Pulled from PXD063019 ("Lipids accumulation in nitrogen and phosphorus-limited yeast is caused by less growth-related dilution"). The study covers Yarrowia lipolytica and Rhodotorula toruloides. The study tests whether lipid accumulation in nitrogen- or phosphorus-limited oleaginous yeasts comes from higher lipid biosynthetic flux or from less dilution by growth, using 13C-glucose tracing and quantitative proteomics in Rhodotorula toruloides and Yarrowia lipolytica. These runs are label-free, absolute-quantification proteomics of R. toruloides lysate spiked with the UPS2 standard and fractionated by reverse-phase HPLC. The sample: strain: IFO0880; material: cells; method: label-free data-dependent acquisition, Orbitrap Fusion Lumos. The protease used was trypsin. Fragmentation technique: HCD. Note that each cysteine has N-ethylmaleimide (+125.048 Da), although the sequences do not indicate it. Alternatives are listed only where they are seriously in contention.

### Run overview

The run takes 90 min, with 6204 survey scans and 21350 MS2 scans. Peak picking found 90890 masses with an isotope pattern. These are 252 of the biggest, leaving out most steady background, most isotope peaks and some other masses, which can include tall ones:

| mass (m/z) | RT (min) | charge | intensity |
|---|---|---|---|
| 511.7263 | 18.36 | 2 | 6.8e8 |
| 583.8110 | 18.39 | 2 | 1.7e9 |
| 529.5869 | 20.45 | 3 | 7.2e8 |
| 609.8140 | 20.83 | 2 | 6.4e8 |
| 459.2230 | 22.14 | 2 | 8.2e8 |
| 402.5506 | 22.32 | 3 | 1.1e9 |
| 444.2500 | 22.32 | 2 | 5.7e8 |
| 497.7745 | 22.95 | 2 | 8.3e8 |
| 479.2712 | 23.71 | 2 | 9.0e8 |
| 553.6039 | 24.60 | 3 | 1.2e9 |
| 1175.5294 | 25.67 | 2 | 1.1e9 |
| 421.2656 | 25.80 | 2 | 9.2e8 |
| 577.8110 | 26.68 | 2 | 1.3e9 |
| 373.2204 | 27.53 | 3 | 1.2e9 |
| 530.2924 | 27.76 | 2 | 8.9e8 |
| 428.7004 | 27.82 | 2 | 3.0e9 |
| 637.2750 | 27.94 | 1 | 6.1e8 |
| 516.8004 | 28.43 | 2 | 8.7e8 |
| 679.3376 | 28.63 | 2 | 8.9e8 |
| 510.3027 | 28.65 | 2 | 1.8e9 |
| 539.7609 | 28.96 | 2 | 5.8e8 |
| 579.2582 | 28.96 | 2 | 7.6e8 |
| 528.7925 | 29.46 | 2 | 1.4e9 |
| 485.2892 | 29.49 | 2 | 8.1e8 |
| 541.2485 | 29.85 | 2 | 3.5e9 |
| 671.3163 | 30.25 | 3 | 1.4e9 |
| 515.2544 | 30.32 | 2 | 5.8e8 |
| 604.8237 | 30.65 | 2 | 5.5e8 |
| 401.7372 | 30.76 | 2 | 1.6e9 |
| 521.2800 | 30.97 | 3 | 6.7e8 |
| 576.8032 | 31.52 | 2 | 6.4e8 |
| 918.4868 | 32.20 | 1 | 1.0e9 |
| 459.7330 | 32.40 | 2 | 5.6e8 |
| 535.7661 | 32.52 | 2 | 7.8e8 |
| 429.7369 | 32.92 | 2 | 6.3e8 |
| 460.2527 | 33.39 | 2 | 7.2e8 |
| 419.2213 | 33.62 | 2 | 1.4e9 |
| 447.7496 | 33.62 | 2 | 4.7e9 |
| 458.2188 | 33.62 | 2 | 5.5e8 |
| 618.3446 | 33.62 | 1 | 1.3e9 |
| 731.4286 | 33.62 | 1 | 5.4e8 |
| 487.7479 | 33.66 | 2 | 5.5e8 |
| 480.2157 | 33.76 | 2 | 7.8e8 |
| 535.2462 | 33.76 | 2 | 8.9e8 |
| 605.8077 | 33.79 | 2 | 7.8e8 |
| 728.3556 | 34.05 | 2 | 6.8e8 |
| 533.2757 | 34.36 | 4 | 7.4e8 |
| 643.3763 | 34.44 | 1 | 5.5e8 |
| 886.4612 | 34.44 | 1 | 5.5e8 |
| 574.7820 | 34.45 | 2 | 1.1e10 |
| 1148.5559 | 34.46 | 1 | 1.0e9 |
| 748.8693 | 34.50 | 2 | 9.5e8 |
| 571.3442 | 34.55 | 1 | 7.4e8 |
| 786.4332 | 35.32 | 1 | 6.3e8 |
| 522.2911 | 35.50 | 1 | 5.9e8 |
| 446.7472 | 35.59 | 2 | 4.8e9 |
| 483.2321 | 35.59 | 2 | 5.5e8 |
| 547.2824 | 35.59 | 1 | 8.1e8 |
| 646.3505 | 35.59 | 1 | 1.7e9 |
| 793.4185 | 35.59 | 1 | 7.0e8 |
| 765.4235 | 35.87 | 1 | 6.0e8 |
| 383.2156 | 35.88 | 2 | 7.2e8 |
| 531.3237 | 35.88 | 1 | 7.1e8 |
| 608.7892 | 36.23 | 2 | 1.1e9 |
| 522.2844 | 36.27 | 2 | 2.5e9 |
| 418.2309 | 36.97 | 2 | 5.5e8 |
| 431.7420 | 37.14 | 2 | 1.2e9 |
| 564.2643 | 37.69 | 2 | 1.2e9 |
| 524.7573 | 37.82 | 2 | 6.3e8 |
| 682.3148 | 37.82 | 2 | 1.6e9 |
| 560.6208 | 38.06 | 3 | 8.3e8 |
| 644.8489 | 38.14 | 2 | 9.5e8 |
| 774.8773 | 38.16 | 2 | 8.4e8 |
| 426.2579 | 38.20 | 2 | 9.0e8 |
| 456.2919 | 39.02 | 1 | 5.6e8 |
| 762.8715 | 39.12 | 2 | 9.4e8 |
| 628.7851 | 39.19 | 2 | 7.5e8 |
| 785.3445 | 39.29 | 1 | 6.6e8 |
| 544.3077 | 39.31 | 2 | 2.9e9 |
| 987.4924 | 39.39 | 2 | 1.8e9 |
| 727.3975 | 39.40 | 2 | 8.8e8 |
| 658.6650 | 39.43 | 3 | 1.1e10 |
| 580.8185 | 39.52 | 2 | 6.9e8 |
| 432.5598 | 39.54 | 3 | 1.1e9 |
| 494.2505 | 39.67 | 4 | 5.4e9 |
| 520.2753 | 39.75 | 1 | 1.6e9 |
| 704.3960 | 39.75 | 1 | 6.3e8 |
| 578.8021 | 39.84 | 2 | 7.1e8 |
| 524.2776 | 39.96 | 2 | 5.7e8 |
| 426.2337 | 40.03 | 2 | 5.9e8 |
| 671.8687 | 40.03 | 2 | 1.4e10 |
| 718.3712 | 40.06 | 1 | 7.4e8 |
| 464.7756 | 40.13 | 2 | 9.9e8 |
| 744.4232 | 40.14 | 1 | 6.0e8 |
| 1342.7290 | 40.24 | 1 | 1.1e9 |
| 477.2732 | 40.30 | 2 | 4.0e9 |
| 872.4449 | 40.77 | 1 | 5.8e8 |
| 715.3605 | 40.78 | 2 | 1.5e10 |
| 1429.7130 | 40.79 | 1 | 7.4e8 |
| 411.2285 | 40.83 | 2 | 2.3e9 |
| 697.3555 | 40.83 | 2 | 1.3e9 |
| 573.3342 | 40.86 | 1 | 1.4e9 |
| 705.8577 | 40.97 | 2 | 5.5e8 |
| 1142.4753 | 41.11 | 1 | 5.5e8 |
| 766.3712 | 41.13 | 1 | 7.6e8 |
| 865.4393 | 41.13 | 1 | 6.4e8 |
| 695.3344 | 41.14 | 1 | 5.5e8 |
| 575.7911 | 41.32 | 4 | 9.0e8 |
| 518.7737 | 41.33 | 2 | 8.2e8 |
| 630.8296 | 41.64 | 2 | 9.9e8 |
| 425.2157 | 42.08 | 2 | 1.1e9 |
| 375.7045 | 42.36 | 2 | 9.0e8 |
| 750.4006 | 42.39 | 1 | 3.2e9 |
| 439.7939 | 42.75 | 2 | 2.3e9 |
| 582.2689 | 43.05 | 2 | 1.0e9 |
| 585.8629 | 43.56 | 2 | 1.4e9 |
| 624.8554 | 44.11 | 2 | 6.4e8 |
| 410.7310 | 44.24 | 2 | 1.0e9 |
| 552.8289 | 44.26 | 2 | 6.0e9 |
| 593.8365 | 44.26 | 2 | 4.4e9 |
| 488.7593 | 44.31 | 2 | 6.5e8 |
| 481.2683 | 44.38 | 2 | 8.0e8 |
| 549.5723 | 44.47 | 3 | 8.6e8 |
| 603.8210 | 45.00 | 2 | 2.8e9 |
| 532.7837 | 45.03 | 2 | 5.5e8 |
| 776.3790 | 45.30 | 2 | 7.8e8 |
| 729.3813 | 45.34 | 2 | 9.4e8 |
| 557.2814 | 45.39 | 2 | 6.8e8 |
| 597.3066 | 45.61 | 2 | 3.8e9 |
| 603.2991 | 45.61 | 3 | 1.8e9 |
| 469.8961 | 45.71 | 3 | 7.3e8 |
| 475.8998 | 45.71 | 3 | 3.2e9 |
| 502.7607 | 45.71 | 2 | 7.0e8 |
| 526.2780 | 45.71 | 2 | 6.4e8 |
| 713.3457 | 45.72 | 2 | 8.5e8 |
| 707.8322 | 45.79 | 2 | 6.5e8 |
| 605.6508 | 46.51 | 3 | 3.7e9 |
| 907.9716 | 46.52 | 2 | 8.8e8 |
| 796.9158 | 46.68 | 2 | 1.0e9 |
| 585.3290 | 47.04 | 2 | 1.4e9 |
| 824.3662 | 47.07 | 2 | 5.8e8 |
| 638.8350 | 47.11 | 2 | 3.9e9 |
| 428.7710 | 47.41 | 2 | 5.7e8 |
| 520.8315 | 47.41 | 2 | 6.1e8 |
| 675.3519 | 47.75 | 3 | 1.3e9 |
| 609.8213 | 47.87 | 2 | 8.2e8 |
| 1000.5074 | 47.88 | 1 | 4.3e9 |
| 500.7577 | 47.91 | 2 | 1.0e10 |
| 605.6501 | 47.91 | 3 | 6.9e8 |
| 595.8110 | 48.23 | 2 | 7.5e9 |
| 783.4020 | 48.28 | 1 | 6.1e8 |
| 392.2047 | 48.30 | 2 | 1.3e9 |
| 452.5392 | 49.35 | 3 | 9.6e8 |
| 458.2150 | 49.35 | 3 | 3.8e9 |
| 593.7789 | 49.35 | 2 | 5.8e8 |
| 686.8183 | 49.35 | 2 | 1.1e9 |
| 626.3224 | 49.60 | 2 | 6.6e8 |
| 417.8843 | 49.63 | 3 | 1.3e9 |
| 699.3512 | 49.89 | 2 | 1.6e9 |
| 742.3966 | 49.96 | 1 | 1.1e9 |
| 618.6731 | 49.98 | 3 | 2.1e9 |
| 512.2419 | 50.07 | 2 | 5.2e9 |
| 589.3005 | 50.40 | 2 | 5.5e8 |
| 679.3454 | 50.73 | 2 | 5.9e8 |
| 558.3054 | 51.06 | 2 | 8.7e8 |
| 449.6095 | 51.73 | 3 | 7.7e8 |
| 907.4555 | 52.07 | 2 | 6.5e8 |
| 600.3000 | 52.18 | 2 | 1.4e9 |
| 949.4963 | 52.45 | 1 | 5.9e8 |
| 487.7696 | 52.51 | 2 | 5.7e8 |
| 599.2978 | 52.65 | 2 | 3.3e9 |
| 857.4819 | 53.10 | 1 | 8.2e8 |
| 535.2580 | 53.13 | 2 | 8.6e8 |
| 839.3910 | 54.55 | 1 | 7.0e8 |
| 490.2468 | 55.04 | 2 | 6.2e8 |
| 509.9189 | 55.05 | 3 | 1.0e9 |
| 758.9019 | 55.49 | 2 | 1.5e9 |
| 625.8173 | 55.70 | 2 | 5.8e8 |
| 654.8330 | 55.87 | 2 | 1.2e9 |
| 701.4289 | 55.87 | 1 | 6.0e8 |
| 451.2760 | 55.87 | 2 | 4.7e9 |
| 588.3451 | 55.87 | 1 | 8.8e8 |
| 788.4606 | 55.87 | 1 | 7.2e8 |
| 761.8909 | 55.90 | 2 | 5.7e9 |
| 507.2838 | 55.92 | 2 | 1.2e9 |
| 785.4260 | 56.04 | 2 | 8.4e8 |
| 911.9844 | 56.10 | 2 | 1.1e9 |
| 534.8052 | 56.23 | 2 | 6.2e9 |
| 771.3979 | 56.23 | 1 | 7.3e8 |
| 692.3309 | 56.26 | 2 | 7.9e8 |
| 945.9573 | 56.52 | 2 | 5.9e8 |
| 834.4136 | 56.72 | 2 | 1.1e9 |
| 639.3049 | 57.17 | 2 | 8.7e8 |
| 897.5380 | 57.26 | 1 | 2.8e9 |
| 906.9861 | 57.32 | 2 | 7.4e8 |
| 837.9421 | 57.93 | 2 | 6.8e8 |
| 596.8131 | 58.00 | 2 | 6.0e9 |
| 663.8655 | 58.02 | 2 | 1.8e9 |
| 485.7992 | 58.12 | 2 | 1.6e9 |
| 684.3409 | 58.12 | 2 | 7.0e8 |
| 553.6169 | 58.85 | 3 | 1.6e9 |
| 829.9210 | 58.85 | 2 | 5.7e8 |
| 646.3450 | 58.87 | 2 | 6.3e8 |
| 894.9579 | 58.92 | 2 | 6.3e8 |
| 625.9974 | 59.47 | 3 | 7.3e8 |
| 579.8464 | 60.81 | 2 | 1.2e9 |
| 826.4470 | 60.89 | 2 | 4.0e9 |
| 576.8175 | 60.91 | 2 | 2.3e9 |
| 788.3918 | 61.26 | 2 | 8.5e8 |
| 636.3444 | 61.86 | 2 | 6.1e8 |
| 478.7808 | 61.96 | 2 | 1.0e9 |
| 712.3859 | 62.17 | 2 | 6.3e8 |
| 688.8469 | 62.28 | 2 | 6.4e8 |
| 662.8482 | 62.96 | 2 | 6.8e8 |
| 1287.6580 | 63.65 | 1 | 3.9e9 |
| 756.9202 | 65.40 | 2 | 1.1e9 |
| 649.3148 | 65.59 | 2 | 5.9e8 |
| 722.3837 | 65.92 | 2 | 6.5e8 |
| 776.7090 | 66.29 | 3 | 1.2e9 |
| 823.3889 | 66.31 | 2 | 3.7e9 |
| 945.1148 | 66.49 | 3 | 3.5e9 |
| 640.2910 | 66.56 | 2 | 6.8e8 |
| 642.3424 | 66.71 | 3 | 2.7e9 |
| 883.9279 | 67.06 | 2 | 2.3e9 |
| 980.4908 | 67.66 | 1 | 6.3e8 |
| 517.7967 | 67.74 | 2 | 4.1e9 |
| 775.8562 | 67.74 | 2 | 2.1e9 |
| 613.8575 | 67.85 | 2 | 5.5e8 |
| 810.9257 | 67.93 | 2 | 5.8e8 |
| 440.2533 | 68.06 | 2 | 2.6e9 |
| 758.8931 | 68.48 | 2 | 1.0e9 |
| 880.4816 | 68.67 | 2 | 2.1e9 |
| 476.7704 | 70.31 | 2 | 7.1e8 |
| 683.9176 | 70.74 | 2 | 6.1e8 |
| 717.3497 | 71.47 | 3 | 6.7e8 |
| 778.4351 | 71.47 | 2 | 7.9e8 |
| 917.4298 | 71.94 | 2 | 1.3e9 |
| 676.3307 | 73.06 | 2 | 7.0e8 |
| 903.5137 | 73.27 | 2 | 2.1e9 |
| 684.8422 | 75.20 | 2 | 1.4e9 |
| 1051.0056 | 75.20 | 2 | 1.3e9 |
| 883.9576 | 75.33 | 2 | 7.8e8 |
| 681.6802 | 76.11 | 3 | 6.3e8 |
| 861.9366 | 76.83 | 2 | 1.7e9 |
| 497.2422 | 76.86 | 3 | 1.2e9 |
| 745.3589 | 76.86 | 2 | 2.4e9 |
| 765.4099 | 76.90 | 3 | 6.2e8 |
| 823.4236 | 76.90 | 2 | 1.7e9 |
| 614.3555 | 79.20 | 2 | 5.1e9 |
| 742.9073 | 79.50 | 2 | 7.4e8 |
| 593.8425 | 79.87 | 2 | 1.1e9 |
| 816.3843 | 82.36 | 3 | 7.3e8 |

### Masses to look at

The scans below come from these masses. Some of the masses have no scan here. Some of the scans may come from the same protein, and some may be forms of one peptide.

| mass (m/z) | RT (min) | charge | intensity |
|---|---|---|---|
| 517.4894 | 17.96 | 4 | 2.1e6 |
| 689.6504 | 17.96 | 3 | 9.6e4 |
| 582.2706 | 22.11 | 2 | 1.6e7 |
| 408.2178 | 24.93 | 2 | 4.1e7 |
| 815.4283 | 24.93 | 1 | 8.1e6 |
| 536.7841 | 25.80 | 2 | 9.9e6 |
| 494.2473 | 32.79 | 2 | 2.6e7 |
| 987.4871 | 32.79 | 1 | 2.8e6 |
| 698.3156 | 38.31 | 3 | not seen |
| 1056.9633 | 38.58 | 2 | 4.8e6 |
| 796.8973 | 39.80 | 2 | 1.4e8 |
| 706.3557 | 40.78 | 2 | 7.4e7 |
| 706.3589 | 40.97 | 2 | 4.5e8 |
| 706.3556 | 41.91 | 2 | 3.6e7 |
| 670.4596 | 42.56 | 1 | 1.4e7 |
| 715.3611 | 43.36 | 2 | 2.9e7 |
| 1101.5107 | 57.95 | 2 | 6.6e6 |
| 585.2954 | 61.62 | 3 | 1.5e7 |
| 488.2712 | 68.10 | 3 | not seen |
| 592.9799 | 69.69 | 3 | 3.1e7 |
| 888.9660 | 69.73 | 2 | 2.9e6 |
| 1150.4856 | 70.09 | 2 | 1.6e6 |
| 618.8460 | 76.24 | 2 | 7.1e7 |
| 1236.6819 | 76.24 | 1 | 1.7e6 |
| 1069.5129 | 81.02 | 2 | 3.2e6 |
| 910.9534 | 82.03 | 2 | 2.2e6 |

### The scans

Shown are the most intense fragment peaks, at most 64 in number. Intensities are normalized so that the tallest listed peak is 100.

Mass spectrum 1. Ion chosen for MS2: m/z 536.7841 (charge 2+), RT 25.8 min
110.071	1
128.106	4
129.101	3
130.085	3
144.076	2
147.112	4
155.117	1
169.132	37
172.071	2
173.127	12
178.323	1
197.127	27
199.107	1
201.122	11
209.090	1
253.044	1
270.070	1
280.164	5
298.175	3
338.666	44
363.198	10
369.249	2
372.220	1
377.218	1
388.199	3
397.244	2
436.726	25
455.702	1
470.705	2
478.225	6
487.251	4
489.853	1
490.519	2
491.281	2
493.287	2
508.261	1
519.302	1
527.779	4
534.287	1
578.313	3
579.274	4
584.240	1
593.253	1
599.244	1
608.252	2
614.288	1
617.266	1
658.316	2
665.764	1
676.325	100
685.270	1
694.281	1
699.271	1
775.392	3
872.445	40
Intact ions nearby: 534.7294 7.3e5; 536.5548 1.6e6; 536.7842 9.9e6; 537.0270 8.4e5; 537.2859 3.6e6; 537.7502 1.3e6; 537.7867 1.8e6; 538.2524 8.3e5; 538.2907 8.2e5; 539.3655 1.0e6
Candidate: VTPVPTDSTR 99%
Labelled peaks:
676.325	y_6
338.666	y_6++
872.445	y_8
169.132	PV-CO internal
197.127	PV internal
436.726	y_8++
173.127	a_2
201.122	b_2
363.198	y_3
478.225	y_4
280.164	b_3-H2O
487.251	y_9++
527.779	p-H2O++
579.274	y_5
388.199	y_7++
775.392	y_7
298.175	b_3
658.316	y_6-H2O
369.249	a_4
397.244	b_4
199.107	TP internal

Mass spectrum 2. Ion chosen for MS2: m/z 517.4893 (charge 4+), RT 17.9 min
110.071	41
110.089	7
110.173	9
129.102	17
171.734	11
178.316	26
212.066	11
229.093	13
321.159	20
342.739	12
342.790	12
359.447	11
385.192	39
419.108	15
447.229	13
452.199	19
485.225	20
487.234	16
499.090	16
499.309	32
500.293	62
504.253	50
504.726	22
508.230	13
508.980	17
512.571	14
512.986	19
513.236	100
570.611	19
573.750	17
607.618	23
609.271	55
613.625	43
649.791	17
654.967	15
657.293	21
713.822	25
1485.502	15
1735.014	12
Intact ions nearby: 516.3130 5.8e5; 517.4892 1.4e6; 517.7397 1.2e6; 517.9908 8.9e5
Candidate: NNEKQVHADFDAGHGSANR 99%
Labelled peaks:
513.236	p-NH3++++
609.271	y_12++
504.253	y_5
613.625	y_17+++
110.071	immonium H
385.192	y_8++
713.822	b_13++
485.225	y_14+++
321.159	y_6++
512.986	p-H2O++++
452.199	y_13+++
570.611	y_16+++
649.791	b_11++
573.750	y_11++
487.234	y_5-NH3
447.229	y_4
229.093	b_2
212.066	b_2-NH3

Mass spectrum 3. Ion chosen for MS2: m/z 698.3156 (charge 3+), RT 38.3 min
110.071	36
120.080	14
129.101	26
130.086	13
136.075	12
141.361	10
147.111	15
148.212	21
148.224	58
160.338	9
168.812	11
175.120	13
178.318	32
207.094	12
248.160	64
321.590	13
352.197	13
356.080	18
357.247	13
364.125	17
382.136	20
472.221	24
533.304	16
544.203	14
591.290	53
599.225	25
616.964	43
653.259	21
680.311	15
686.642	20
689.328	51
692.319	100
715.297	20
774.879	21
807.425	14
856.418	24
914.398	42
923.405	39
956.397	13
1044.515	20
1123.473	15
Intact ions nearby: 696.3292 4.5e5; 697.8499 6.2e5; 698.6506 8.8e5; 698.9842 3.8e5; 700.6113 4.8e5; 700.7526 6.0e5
Candidate: EDHYTYSINYHHLGDTK 90%
Labelled peaks:
692.319	p-H2O+++
248.160	y_2
616.964	y_15+++
914.398	b_15-H2O++
923.405	b_15++
110.071	immonium H
129.101	y_1-H2O
856.418	y_14++
774.879	y_13++
382.136	b_3
364.125	b_3-H2O
533.304	y_5
1123.473	b_9
147.111	y_1
807.425	y_7
130.086	y_1-NH3
136.075	immonium Y

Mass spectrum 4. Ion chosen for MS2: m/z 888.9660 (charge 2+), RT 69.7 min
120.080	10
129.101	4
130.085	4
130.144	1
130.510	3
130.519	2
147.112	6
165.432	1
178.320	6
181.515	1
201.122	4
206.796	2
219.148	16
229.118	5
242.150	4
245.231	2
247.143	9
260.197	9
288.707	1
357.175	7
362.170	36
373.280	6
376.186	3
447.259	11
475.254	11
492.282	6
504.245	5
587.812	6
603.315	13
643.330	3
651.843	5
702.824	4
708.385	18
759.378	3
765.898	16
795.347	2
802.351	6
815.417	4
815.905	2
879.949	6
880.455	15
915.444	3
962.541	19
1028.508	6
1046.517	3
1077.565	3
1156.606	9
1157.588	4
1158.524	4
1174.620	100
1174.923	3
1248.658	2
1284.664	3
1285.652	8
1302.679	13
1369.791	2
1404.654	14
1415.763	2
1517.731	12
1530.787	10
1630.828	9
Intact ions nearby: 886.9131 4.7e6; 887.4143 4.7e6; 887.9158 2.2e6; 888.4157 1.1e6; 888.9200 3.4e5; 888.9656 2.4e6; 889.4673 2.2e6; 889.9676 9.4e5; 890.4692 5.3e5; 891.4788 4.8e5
Candidate: FVDLQPDGNRFDILK 99%
Labelled peaks:
1174.620	y_10
362.170	b_3
962.541	y_8
708.385	y_12++
219.148	a_2
765.898	y_13++
880.455	p-NH3++
1404.654	b_12
1302.679	y_11
603.315	b_5
1517.731	b_13
447.259	a_4
475.254	b_4
1530.787	y_13
120.080	immonium F
1630.828	b_14
247.143	b_2
260.197	y_2
1156.606	y_10-H2O
1285.652	y_11-NH3
357.175	DLQ internal
373.280	y_3
147.112	y_1
587.812	y_10++
229.118	DL internal
651.843	y_11++
702.824	b_12++
130.085	y_1-NH3
129.101	y_1-H2O
242.150	LQ internal
1157.588	y_10-NH3
201.122	DL-CO internal
643.330	y_11-NH3++
759.378	b_13++
1284.664	y_11-H2O
376.186	FDI internal
1077.565	y_9
1415.763	y_12
815.905	b_14++

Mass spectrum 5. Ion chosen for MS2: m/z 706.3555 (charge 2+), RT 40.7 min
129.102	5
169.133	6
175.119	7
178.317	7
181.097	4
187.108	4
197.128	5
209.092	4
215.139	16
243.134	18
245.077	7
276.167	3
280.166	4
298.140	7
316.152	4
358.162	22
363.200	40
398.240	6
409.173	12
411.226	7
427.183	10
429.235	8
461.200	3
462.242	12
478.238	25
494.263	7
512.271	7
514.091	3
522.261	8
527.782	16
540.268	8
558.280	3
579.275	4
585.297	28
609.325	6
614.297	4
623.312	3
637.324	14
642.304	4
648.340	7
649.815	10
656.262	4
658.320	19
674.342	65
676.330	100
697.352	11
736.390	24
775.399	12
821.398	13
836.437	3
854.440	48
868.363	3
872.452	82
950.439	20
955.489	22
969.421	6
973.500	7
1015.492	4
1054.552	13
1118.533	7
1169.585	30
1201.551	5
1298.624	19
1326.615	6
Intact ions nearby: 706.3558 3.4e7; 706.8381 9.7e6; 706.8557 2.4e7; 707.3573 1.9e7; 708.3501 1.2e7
Relative to scan 1, this peptide measures about 339.14 Da heavier. Recurring here: scan 1's y_3, y_5, y_6, y_7 and y_8. Moved by the same mass: that scan's b_2 to 540.268 (b_5 here), b_3 to 637.324 (b_6 here), b_4 to 736.390 (b_7 here).
Candidate: IEDVT[Dehydrated]PVPTDSTR 80%
Labelled peaks:
676.330	y_6
872.452	y_8
854.440	y_8-H2O
363.200	y_3
1169.585	y_11
585.297	y_11++
736.390	b_7
358.162	b_3
955.489	y_9
1298.624	y_12
658.320	y_6-H2O
243.134	b_2
215.139	a_2
527.782	y_10++
637.324	b_6
1054.552	y_10
775.399	y_7
697.352	p-H2O++
427.183	EDVT[Dehydrated] internal
649.815	y_12++
540.268	b_5
522.261	b_5-H2O
1118.533	b_11-H2O
245.077	ED internal
298.140	DVT[Dehydrated] internal
175.119	y_1
512.271	a_5
169.133	PV-CO internal
609.325	a_6
197.128	PV internal
181.097	T[Dehydrated]P internal
579.275	y_5
280.166	VT[Dehydrated]P internal
461.200	y_4-NH3
276.167	y_2

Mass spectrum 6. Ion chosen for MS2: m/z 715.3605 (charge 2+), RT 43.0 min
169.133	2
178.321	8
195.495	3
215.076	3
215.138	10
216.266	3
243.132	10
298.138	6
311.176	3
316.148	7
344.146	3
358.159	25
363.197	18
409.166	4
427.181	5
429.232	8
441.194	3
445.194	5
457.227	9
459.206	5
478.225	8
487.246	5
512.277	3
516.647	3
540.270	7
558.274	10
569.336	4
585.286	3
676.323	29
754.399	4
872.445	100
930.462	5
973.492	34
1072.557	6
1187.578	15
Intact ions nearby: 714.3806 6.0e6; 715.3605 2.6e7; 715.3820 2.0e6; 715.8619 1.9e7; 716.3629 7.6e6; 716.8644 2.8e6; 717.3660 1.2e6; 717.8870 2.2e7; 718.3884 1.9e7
Against scan 1, this peptide measures about 357.15 Da heavier. Shared peaks include that scan's y_3, y_4, y_6, y_8 and y_9++. Shifted by that mass: scan 1's b_2 to 558.274 (b_5 here), b_4 to 754.399 (b_7 here).
Candidate: IEDVTPVPTDSTR 99%
Labelled peaks:
872.445	y_8
973.492	y_9
676.323	y_6
358.159	b_3
363.197	y_3
1187.578	y_11
215.138	a_2
243.132	b_2
558.274	b_5
457.227	b_4
429.232	a_4
478.225	y_4
540.270	b_5-H2O
316.148	DVT internal
1072.557	y_10
298.138	DVT-H2O internal
487.246	y_9++
445.194	EDVT internal
754.399	b_7
585.286	y_11-H2O++
344.146	EDV internal

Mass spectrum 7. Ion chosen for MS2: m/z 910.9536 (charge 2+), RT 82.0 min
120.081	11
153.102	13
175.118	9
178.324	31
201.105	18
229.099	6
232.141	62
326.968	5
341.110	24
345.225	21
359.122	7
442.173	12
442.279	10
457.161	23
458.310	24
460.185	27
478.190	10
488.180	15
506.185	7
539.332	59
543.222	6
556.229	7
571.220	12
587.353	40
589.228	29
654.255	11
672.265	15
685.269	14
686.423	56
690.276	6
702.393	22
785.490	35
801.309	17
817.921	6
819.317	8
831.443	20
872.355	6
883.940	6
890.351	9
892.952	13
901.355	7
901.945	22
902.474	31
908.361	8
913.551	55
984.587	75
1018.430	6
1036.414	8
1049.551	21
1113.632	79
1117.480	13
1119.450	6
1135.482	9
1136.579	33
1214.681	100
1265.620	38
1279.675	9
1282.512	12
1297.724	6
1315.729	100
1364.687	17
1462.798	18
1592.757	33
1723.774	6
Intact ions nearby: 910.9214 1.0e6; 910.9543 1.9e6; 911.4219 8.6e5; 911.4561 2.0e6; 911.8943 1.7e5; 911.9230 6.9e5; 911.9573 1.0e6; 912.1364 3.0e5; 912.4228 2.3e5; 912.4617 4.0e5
Candidate: EGN[Deamidated]GFTTEAQVVELIGR 98%
Labelled peaks:
1315.729	y_12
1214.681	y_11
1113.632	y_10
984.587	y_9
232.141	y_2
686.423	y_6
913.551	y_8
587.353	y_5
785.490	y_7
589.228	b_6-H2O
341.110	b_4-H2O
458.310	y_4
901.945	p-H2O++
345.225	y_3
1462.798	y_13
488.180	b_5-H2O
1117.480	b_11-H2O
120.081	immonium F
175.118	y_1
890.351	b_9-H2O
1135.482	b_11
819.317	b_8-H2O
1036.414	b_10
908.361	b_9
359.122	b_4
506.185	b_5
690.276	b_7-H2O
817.921	y_15++
1297.724	y_12-H2O

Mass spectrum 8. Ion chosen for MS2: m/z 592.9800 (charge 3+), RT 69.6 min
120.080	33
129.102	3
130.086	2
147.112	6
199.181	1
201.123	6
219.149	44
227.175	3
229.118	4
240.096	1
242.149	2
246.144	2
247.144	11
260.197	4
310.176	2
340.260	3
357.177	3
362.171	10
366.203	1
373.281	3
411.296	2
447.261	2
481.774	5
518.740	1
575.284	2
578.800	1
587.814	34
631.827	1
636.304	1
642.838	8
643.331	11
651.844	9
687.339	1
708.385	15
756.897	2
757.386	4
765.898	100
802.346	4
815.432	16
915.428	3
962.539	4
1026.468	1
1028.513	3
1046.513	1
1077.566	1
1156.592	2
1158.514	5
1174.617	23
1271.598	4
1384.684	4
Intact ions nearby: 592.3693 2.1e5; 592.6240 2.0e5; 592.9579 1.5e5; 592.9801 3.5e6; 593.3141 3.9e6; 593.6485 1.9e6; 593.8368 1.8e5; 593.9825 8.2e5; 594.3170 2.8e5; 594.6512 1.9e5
The same neutral mass as scan 4, in a different charge state and at about the same time. The peaks in common include scan 4's y_3, y_8, y_9, y_10, y_10++, y_11++, y_12++ and y_13++.
Candidate: FVDLQPDGNRFDILK 99%
Labelled peaks:
765.898	y_13++
219.149	a_2
587.814	y_10++
120.080	immonium F
1174.617	y_10
815.432	y_14++
708.385	y_12++
247.144	b_2
643.331	y_11-NH3++
362.171	b_3
651.844	y_11++
642.838	y_11-H2O++
147.112	y_1
201.123	DL-CO internal
481.774	y_8++
962.539	y_8
229.118	DL internal
757.386	y_13-NH3++
260.197	y_2
373.281	y_3
129.102	y_1-H2O
357.177	DLQ internal
227.175	IL internal
130.086	y_1-NH3
242.149	LQ internal
756.897	y_13-H2O++
199.181	IL-CO internal
1077.566	y_9

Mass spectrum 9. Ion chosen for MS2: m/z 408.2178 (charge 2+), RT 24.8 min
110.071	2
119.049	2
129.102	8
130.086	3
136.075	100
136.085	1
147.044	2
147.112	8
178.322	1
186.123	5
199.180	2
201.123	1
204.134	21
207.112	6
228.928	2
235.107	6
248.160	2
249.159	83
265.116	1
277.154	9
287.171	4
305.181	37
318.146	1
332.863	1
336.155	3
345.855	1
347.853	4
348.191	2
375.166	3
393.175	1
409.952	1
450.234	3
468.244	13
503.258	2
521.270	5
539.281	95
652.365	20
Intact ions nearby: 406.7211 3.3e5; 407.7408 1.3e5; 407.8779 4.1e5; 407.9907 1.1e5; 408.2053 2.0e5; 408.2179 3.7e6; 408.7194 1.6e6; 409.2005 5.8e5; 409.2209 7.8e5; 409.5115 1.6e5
Candidate: YIAYTGK 99%
Labelled peaks:
136.075	immonium Y
539.281	y_5
249.159	a_2
305.181	y_3
204.134	y_2
652.365	y_6
468.244	y_4
277.154	b_2
129.102	y_1-H2O
147.112	y_1
235.107	AY internal
207.112	AY-CO internal
521.270	y_5-H2O
186.123	y_2-H2O
287.171	y_3-H2O
336.155	AYT internal
130.086	y_1-NH3
450.234	y_4-H2O
348.191	b_3
393.175	AYTG internal
265.116	YT internal
318.146	AYT-H2O internal

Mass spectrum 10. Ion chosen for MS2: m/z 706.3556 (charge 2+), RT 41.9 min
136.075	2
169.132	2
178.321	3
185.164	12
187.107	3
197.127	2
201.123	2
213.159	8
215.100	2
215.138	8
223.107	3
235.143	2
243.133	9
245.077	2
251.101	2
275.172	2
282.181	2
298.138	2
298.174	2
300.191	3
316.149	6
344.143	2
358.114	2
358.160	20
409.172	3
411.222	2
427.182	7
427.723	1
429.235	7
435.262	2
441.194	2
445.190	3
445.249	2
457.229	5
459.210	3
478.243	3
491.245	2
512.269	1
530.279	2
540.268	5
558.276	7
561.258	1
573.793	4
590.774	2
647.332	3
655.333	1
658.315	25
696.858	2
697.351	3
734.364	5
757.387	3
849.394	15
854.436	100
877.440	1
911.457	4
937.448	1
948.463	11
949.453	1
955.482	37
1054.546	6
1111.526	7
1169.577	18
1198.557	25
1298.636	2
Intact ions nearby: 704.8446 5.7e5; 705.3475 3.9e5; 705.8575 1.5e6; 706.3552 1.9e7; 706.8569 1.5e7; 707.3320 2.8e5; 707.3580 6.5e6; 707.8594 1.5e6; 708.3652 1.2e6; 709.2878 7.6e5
Candidate: IEDVTPVPT[Dehydrated]DSTR 25%; else IEDVTPVPTDST[Dehydrated]R 25%; else IEDVTPVPTD[Dehydrated]STR 20%; else IEDVTPVPTDS[Dehydrated]TR 15%
Labelled peaks (first sequence):
854.436	y_8
955.482	y_9
658.315	y_6
358.160	b_3
1169.577	y_11
243.133	b_2
215.138	a_2
429.235	a_4
558.276	b_5
1054.546	y_10
316.149	DVT internal
457.229	b_4
540.268	b_5-H2O
445.190	EDVT internal
187.107	DV-CO internal
697.351	p-H2O++
478.243	y_9++
757.387	y_7
245.077	ED internal
169.132	PV-CO internal
1298.636	y_12
298.138	DVT-H2O internal
530.279	a_5
197.127	PV internal
298.174	VTP internal
215.100	DV internal
201.123	VT internal
344.143	EDV internal
561.258	y_5
427.723	y_8++
655.333	b_6

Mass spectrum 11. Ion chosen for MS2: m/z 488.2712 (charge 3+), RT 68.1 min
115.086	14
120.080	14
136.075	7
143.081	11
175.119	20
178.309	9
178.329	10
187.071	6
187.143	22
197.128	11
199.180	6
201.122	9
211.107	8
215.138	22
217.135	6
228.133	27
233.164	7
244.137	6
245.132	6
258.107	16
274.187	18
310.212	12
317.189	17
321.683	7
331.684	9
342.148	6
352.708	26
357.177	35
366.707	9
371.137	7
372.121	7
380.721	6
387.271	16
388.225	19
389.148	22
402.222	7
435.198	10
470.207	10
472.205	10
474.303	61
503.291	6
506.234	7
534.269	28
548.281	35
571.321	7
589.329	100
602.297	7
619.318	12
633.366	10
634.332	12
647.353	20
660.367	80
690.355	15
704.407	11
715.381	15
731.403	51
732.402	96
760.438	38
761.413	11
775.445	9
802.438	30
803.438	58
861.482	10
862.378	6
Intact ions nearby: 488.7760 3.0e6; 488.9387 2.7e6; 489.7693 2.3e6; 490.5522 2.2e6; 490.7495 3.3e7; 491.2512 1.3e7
Candidate: YRDLLAAADSIVR 99%
Labelled peaks:
589.329	y_5
732.402	b_6
660.367	y_6
474.303	y_4
803.438	b_7
731.403	y_7
548.281	b_4
802.438	y_8
175.119	y_1
274.187	y_2
387.271	y_3
258.107	AAD internal
715.381	b_6-NH3
115.086	AA-CO internal
143.081	AA internal
704.407	a_6
435.198	b_3
775.445	a_7
201.122	SI internal
366.707	b_6++
571.321	y_5-H2O
402.222	b_7++
321.683	y_6-H2O++
136.075	immonium Y
187.071	AD internal

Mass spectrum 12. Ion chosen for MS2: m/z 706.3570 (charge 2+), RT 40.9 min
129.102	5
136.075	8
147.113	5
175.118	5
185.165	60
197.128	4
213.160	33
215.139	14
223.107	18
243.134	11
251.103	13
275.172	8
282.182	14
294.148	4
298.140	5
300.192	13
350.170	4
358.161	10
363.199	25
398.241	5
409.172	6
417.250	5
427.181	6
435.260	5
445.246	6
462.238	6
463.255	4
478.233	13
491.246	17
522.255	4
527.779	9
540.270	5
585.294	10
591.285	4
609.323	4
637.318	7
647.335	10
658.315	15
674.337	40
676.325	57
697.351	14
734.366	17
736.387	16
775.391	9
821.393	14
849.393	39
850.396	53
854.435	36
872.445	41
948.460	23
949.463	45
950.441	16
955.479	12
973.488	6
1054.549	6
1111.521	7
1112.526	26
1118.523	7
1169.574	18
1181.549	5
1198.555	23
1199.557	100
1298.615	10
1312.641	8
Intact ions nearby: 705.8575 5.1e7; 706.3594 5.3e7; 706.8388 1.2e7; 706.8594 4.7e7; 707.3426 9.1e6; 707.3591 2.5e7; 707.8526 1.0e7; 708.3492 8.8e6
Against scan 6, this peptide measures about 18.01 Da lighter. The peaks in common include scan 6's b_2, b_3, y_3, y_6 and y_8. Shifted by that mass: that scan's b_5 to 540.270, b_7 to 736.387, y_9 to 955.479, y_10 to 1054.549, y_11 to 1169.574.
Candidate: IEDVT[Dehydrated]PVPTDSTR 90%
Labelled peaks:
676.325	y_6
872.445	y_8
854.435	y_8-H2O
363.199	y_3
1169.574	y_11
736.387	b_7
658.315	y_6-H2O
215.139	a_2
697.351	p-H2O++
955.479	y_9
243.134	b_2
358.161	b_3
1298.615	y_12
585.294	y_11++
527.779	y_10++
775.391	y_7
1118.523	b_11-H2O
637.318	b_6
427.181	EDVT[Dehydrated] internal
1054.549	y_10
175.118	y_1
298.140	DVT[Dehydrated] internal
540.270	b_5
609.323	a_6
522.255	b_5-H2O

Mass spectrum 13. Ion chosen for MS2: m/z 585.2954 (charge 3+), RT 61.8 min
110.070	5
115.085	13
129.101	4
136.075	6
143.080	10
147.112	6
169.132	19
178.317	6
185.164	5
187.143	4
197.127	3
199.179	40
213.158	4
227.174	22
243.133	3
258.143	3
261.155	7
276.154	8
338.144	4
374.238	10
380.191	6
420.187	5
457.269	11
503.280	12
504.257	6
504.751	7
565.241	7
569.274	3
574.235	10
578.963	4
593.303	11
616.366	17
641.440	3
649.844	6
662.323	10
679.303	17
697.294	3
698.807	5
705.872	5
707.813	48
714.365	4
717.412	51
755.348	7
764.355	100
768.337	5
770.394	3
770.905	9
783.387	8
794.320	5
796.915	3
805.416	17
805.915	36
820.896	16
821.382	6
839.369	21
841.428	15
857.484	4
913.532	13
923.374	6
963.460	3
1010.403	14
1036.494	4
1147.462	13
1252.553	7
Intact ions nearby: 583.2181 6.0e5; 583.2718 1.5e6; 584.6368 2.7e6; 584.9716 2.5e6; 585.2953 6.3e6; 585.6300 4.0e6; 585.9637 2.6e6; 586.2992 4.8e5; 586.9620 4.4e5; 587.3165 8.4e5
Candidate: LLLGPIHSGWDSSDEK 99%
Labelled peaks:
764.355	y_14++
707.813	y_13++
199.179	a_2
227.174	b_2
679.303	y_12++
820.896	y_15++
1010.403	y_9
1147.462	y_10
574.235	y_10++
276.154	y_2
565.241	y_5
755.348	y_14-H2O++
923.374	y_8
147.112	y_1
110.070	immonium H
698.807	y_13-H2O++
129.101	y_1-H2O
258.143	y_2-H2O

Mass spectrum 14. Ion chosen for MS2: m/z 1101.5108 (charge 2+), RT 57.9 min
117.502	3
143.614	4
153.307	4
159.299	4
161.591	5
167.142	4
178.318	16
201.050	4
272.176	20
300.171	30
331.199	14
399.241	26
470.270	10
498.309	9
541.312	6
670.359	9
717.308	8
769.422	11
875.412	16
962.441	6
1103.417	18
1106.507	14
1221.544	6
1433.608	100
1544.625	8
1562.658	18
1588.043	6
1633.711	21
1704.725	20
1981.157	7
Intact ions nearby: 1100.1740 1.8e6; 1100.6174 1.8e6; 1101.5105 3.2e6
Candidate: WIVVAAEPDDGSSPASSSDPSK 99%
Labelled peaks:
1433.608	y_15
300.171	b_2
399.241	b_3
1704.725	y_18
272.176	a_2
1562.658	y_16
875.412	y_9
1106.507	y_12
331.199	y_3
769.422	b_7
498.309	b_4
1544.625	y_16-H2O
717.308	y_15++
962.441	y_10

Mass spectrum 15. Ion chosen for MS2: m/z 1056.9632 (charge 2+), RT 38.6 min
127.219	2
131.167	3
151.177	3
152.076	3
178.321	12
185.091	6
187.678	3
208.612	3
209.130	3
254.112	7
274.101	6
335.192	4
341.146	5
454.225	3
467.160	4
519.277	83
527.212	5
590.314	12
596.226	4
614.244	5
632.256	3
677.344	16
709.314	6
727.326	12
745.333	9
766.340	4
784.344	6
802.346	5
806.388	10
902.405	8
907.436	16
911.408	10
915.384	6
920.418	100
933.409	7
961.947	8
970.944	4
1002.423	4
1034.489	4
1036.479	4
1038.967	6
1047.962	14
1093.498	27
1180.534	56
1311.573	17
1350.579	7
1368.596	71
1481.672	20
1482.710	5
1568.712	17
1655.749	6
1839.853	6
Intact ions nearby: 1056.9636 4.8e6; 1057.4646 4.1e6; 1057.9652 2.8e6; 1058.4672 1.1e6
Candidate: N[Deamidated]GTPSSSLGMSGETESAPSTSK 99%
Labelled peaks:
920.418	y_19++
519.277	y_5
1368.596	y_14
1180.534	y_12
1093.498	y_11
1481.672	y_15
1311.573	y_13
1568.712	y_16
677.344	y_7
907.436	y_9
1047.962	p-H2O++
727.326	b_8-H2O
590.314	y_6
806.388	y_8
911.408	y_19-H2O++
745.333	b_8
961.947	y_20-H2O++
933.409	b_10
1350.579	y_14-H2O
784.344	b_9-H2O
1655.749	y_17
185.091	PS internal
274.101	b_3
915.384	b_10-H2O
527.212	b_6-H2O
614.244	b_7-H2O
1036.479	y_10
1002.423	b_11-H2O
335.192	y_3
970.944	y_20++
632.256	b_7

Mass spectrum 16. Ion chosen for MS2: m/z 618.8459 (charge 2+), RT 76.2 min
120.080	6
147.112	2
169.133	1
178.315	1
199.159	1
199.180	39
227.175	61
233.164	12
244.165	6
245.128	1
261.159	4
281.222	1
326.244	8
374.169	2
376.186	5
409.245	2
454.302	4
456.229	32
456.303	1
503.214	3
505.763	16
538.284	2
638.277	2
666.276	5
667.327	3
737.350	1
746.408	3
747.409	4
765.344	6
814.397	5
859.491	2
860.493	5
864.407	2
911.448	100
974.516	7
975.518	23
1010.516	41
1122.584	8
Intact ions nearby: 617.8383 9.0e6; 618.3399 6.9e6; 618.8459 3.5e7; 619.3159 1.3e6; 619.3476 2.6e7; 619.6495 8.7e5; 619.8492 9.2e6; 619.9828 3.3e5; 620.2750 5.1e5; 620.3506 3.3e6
Candidate: IIVPFEEYVK 99%
Labelled peaks:
911.448	y_7
227.175	b_2
1010.516	y_8
199.180	a_2
456.229	y_7++
505.763	y_8++
326.244	b_3
765.344	PFEEYV internal
120.080	immonium F
666.276	PFEEY internal
814.397	y_6
503.214	PFEE internal
667.327	y_5
374.169	PFE internal
538.284	y_4
409.245	y_3
147.112	y_1
245.128	PF internal
Probably mixed in: IFDIEYPLPK [z=2] - y_2 244.165, b_2 261.159, b_3 376.186, y_4 454.302, y_6 746.408, y_7 859.491, y_8 974.516

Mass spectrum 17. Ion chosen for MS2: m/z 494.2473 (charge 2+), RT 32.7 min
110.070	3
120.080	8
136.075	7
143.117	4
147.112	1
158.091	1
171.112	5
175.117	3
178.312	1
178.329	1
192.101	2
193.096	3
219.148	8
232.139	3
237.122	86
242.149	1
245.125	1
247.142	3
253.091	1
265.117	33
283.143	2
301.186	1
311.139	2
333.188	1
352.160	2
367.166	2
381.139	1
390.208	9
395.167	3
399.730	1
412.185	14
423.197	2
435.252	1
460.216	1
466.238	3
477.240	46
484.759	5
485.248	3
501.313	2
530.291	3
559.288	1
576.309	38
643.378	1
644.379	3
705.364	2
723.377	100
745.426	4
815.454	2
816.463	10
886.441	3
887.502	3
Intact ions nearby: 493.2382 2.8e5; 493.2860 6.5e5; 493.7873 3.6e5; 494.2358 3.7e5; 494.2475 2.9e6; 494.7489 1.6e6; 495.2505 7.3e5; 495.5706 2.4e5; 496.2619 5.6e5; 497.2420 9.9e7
Candidate: TYFVSGASR 99%
Labelled peaks:
723.377	y_7
237.122	a_2
477.240	y_5
576.309	y_6
265.117	b_2
412.185	b_3
390.208	y_4
219.148	FV-CO internal
120.080	immonium F
136.075	immonium Y
886.441	y_8
247.142	FV internal
175.117	y_1
283.143	YF-CO internal
311.139	YF internal
705.364	y_7-H2O
333.188	y_3
460.216	y_5-NH3
245.125	y_2-NH3
158.091	y_1-NH3

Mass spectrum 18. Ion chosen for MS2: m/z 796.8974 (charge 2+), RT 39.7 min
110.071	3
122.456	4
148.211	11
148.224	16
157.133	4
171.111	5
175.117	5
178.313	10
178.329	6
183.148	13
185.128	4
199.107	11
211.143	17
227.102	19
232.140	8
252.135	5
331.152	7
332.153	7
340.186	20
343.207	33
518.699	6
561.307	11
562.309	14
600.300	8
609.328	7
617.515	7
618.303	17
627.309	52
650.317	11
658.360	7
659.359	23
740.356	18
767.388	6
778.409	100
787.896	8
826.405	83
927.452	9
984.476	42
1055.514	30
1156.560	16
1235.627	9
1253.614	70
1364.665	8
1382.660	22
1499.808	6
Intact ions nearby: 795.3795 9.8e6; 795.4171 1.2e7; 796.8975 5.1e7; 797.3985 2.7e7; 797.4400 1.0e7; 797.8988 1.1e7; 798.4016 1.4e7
Candidate: LPEPTAGTPEAADAPR 99%
Labelled peaks:
826.405	y_8
1253.614	y_13
627.309	y_13++
984.476	y_10
343.207	y_3
1055.514	y_11
1382.660	y_14
340.186	b_3
227.102	PE internal
740.356	y_15++
618.303	y_13-H2O++
211.143	b_2
1156.560	y_12
183.148	a_2
199.107	PT internal
927.452	y_9
1364.665	y_14-H2O
787.896	p-H2O++
600.300	y_6
609.328	b_6
767.388	b_8
171.111	PT-CO internal
175.117	y_1

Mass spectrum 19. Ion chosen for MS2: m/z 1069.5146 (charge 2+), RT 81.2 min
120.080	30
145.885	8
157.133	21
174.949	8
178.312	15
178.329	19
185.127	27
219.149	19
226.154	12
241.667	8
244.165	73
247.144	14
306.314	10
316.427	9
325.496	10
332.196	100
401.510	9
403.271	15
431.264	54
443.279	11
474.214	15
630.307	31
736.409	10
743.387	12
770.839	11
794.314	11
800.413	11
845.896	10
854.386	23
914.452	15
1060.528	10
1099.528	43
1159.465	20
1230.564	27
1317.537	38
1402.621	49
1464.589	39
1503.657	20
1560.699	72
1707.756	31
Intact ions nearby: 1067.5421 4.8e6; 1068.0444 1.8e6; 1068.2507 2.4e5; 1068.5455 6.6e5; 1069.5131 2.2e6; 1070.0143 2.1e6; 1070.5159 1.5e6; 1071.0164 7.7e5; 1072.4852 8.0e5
Candidate: AIFVFGTGDMGQNGLGVDDPK 99%
Labelled peaks:
332.196	b_3
244.165	y_2
1560.699	y_16
431.264	b_4
1402.621	y_14
1099.528	y_11
630.307	y_6
1707.756	y_17
120.080	immonium F
185.127	b_2
1230.564	y_12
854.386	y_17++
157.133	a_2
1503.657	y_15
219.149	FV-CO internal
403.271	a_4
474.214	y_4
914.452	y_9
247.144	FV internal
226.154	y_2-H2O
743.387	y_7
800.413	y_8
736.409	b_7

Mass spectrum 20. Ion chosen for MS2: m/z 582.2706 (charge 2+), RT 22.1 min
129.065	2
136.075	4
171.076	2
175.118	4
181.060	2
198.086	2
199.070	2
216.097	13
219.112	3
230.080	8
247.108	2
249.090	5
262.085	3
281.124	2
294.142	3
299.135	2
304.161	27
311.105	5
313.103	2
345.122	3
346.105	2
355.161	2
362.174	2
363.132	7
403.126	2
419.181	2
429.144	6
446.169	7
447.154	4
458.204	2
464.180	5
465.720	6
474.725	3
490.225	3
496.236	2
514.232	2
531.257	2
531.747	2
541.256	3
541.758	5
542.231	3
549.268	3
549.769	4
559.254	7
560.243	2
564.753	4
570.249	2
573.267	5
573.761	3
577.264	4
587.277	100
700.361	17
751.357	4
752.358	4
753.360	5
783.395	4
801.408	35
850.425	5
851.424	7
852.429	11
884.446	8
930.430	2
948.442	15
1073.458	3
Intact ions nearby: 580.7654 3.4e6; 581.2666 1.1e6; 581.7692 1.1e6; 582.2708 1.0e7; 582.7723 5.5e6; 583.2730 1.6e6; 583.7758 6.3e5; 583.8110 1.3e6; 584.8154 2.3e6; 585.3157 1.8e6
Candidate: TNM[Oxidation]TLPADER 99%
Labelled peaks:
587.277	y_5
801.408	y_7
304.161	y_2
700.361	y_6
948.442	y_8
216.097	b_2
884.446	y_8-CH4SO
363.132	b_3
446.169	b_4-H2O
559.254	b_5-H2O
465.720	y_8-H2O++
464.180	b_4
249.090	M[Oxidation]T internal
573.267	p-H2O++
447.154	b_4-NH3
783.395	y_7-H2O
175.118	y_1
577.264	b_5
294.142	y_5++
474.725	y_8++
345.122	b_3-H2O
549.268	a_5
573.761	p-NH3++
490.225	y_4
262.085	NM[Oxidation] internal
362.174	M[Oxidation]TL internal
346.105	b_3-NH3
930.430	y_8-H2O
531.747	y_9++
560.243	b_5-NH3
199.070	b_2-NH3
570.249	y_5-NH3
299.135	b_3-CH4SO
198.086	b_2-H2O

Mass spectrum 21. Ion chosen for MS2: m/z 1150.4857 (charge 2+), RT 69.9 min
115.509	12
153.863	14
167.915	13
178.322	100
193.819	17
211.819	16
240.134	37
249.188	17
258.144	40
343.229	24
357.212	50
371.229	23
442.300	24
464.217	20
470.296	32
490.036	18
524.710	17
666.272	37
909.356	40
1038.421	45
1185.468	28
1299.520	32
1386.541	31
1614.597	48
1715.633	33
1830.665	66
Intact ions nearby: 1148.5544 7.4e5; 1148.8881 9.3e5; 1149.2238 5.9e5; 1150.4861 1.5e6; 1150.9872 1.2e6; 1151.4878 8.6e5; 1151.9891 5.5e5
Candidate: IGSLVDTCSNFENESDDMAK 99%
Labelled peaks:
1830.665	y_15
357.212	GSLV internal
1614.597	y_13
909.356	y_8
258.144	b_3
666.272	y_6
240.134	b_3-H2O
1715.633	y_14
1299.520	y_11
470.296	b_5
1386.541	y_12
1185.468	y_10
343.229	a_4
442.300	a_5
371.229	b_4
464.217	y_4

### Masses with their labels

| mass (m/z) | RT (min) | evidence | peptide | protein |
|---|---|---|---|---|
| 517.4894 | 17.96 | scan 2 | NNEKQVHADFDAGHGSANR | Alpha/Beta hydrolase fold (A0A0K3CQQ8) |
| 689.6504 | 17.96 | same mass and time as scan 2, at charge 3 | NNEKQVHADFDAGHGSANR | Alpha/Beta hydrolase fold (A0A0K3CQQ8) |
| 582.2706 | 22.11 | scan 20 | TNM[Oxidation]TLPADER | Alpha/Beta hydrolase fold (A0A0K3CQQ8) |
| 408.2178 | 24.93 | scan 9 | YIAYTGK | Short-chain dehydrogenase/reductase SDR family protein (A0A0K3C7Y8) |
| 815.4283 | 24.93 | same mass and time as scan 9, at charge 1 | YIAYTGK | Short-chain dehydrogenase/reductase SDR family protein (A0A0K3C7Y8) |
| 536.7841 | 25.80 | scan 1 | VTPVPTDSTR | Ribosomal protein S11-domain containing protein (A0A2T0AJK2) |
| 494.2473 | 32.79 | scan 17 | TYFVSGASR | Short-chain dehydrogenase/reductase SDR family protein (A0A0K3C7Y8) |
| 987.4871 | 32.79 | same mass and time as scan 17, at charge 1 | TYFVSGASR | Short-chain dehydrogenase/reductase SDR family protein (A0A0K3C7Y8) |
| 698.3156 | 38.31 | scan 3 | EDHYTYSINYHHLGDTK | [histone H3]-trimethyl-L-lysine(4) demethylase (A0A0K3CE53) |
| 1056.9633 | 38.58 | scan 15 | N[Deamidated]GTPSSSLGMSGETESAPSTSK | [histone H3]-trimethyl-L-lysine(4) demethylase (A0A0K3CE53) |
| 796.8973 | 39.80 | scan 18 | LPEPTAGTPEAADAPR | [histone H3]-trimethyl-L-lysine(4) demethylase (A0A0K3CE53) |
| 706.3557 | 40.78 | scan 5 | IEDVT[Dehydrated]PVPTDSTR (uncertain) | Ribosomal protein S11-domain containing protein (A0A2T0AJK2), if the peptide is right |
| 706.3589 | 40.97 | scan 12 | IEDVT[Dehydrated]PVPTDSTR | Ribosomal protein S11-domain containing protein (A0A2T0AJK2) |
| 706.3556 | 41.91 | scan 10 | IEDVTPVPT[Dehydrated]DSTR (site uncertain) | Ribosomal protein S11-domain containing protein (A0A2T0AJK2) |
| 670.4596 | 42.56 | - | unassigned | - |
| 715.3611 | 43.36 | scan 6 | IEDVTPVPTDSTR | Ribosomal protein S11-domain containing protein (A0A2T0AJK2) |
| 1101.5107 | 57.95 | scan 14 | WIVVAAEPDDGSSPASSSDPSK | non-specific serine/threonine protein kinase (A0A2T0AIV1) |
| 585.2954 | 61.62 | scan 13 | LLLGPIHSGWDSSDEK | RHTO0S19e01178g1_1 (A0A061BNL2) |
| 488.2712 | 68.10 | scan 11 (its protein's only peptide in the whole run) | YRDLLAAADSIVR | Conserved oligomeric Golgi complex subunit 1 (A0A0K3CHF3) (rests on one peptide) |
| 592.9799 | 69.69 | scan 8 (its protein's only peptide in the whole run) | FVDLQPDGNRFDILK | BY PROTMAP: gi|472583398|gb|EMS21041.1| biotin-[acetyl-CoA-carboxylase] ligase [Rhodosporidium toruloides NP11] gi|647401696|emb|CDR48051.1| RHTO0S16e00188g1_1 [Rhodosporidium toruloides] (A0A0K3CJR9) (rests on one peptide) |
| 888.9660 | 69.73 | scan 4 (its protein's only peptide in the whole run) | FVDLQPDGNRFDILK | BY PROTMAP: gi|472583398|gb|EMS21041.1| biotin-[acetyl-CoA-carboxylase] ligase [Rhodosporidium toruloides NP11] gi|647401696|emb|CDR48051.1| RHTO0S16e00188g1_1 [Rhodosporidium toruloides] (A0A0K3CJR9) (rests on one peptide) |
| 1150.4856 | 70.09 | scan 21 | IGSLVDTCSNFENESDDMAK | RHTO0S19e01178g1_1 (A0A061BNL2) |
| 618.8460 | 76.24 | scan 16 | IIVPFEEYVK | [histone H3]-trimethyl-L-lysine(4) demethylase (A0A0K3CE53) |
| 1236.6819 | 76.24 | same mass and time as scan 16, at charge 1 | IIVPFEEYVK | [histone H3]-trimethyl-L-lysine(4) demethylase (A0A0K3CE53) |
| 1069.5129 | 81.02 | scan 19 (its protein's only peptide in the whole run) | AIFVFGTGDMGQNGLGVDDPK | BY PROTMAP: gi|472585495|gb|EMS23049.1| regulator of chromosome condensation [Rhodosporidium toruloides NP11] gi|647399391|emb|CDR44129.1| RHTO0S09e00232g1_1 [Rhodosporidium toruloides] (A0A0K3CM03) (rests on one peptide) |
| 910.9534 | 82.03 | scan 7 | EGN[Deamidated]GFTTEAQVVELIGR | RHTO0S19e01178g1_1 (A0A061BNL2) |

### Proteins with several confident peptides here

- Scans 1, 6, 10 and 12: 2 peptides of Ribosomal protein S11-domain containing protein (AAT19DRAFT_9265, A0A2T0AJK2). These scans cover residues 162-174 of its 184 residues. Scan 5 may belong here too.
- Scans 2 and 20: 2 peptides of Alpha/Beta hydrolase fold (FGENESH: predicted gene_15.184, A0A0K3CQQ8). These scans cover residues 88-97 and 207-225 of its 255 residues.
- Scans 3, 15, 16 and 18: 4 peptides of [histone H3]-trimethyl-L-lysine(4) demethylase (FGENESH: predicted gene_7.265, A0A0K3CE53). These scans cover residues 36-57, 315-324, 626-642 and 877-892 of its 1045 residues.
- Scans 7, 13 and 21: 3 peptides of RHTO0S19e01178g1_1 (RHTO0S_19e01178g, A0A061BNL2). These scans cover residues 156-172, 272-291 and 307-322 of its 322 residues.
- Scans 9 and 17: 2 peptides of Short-chain dehydrogenase/reductase SDR family protein (FGENESH: predicted gene_1.829, A0A0K3C7Y8). These scans cover residues 6-14 and 239-245 of its 249 residues.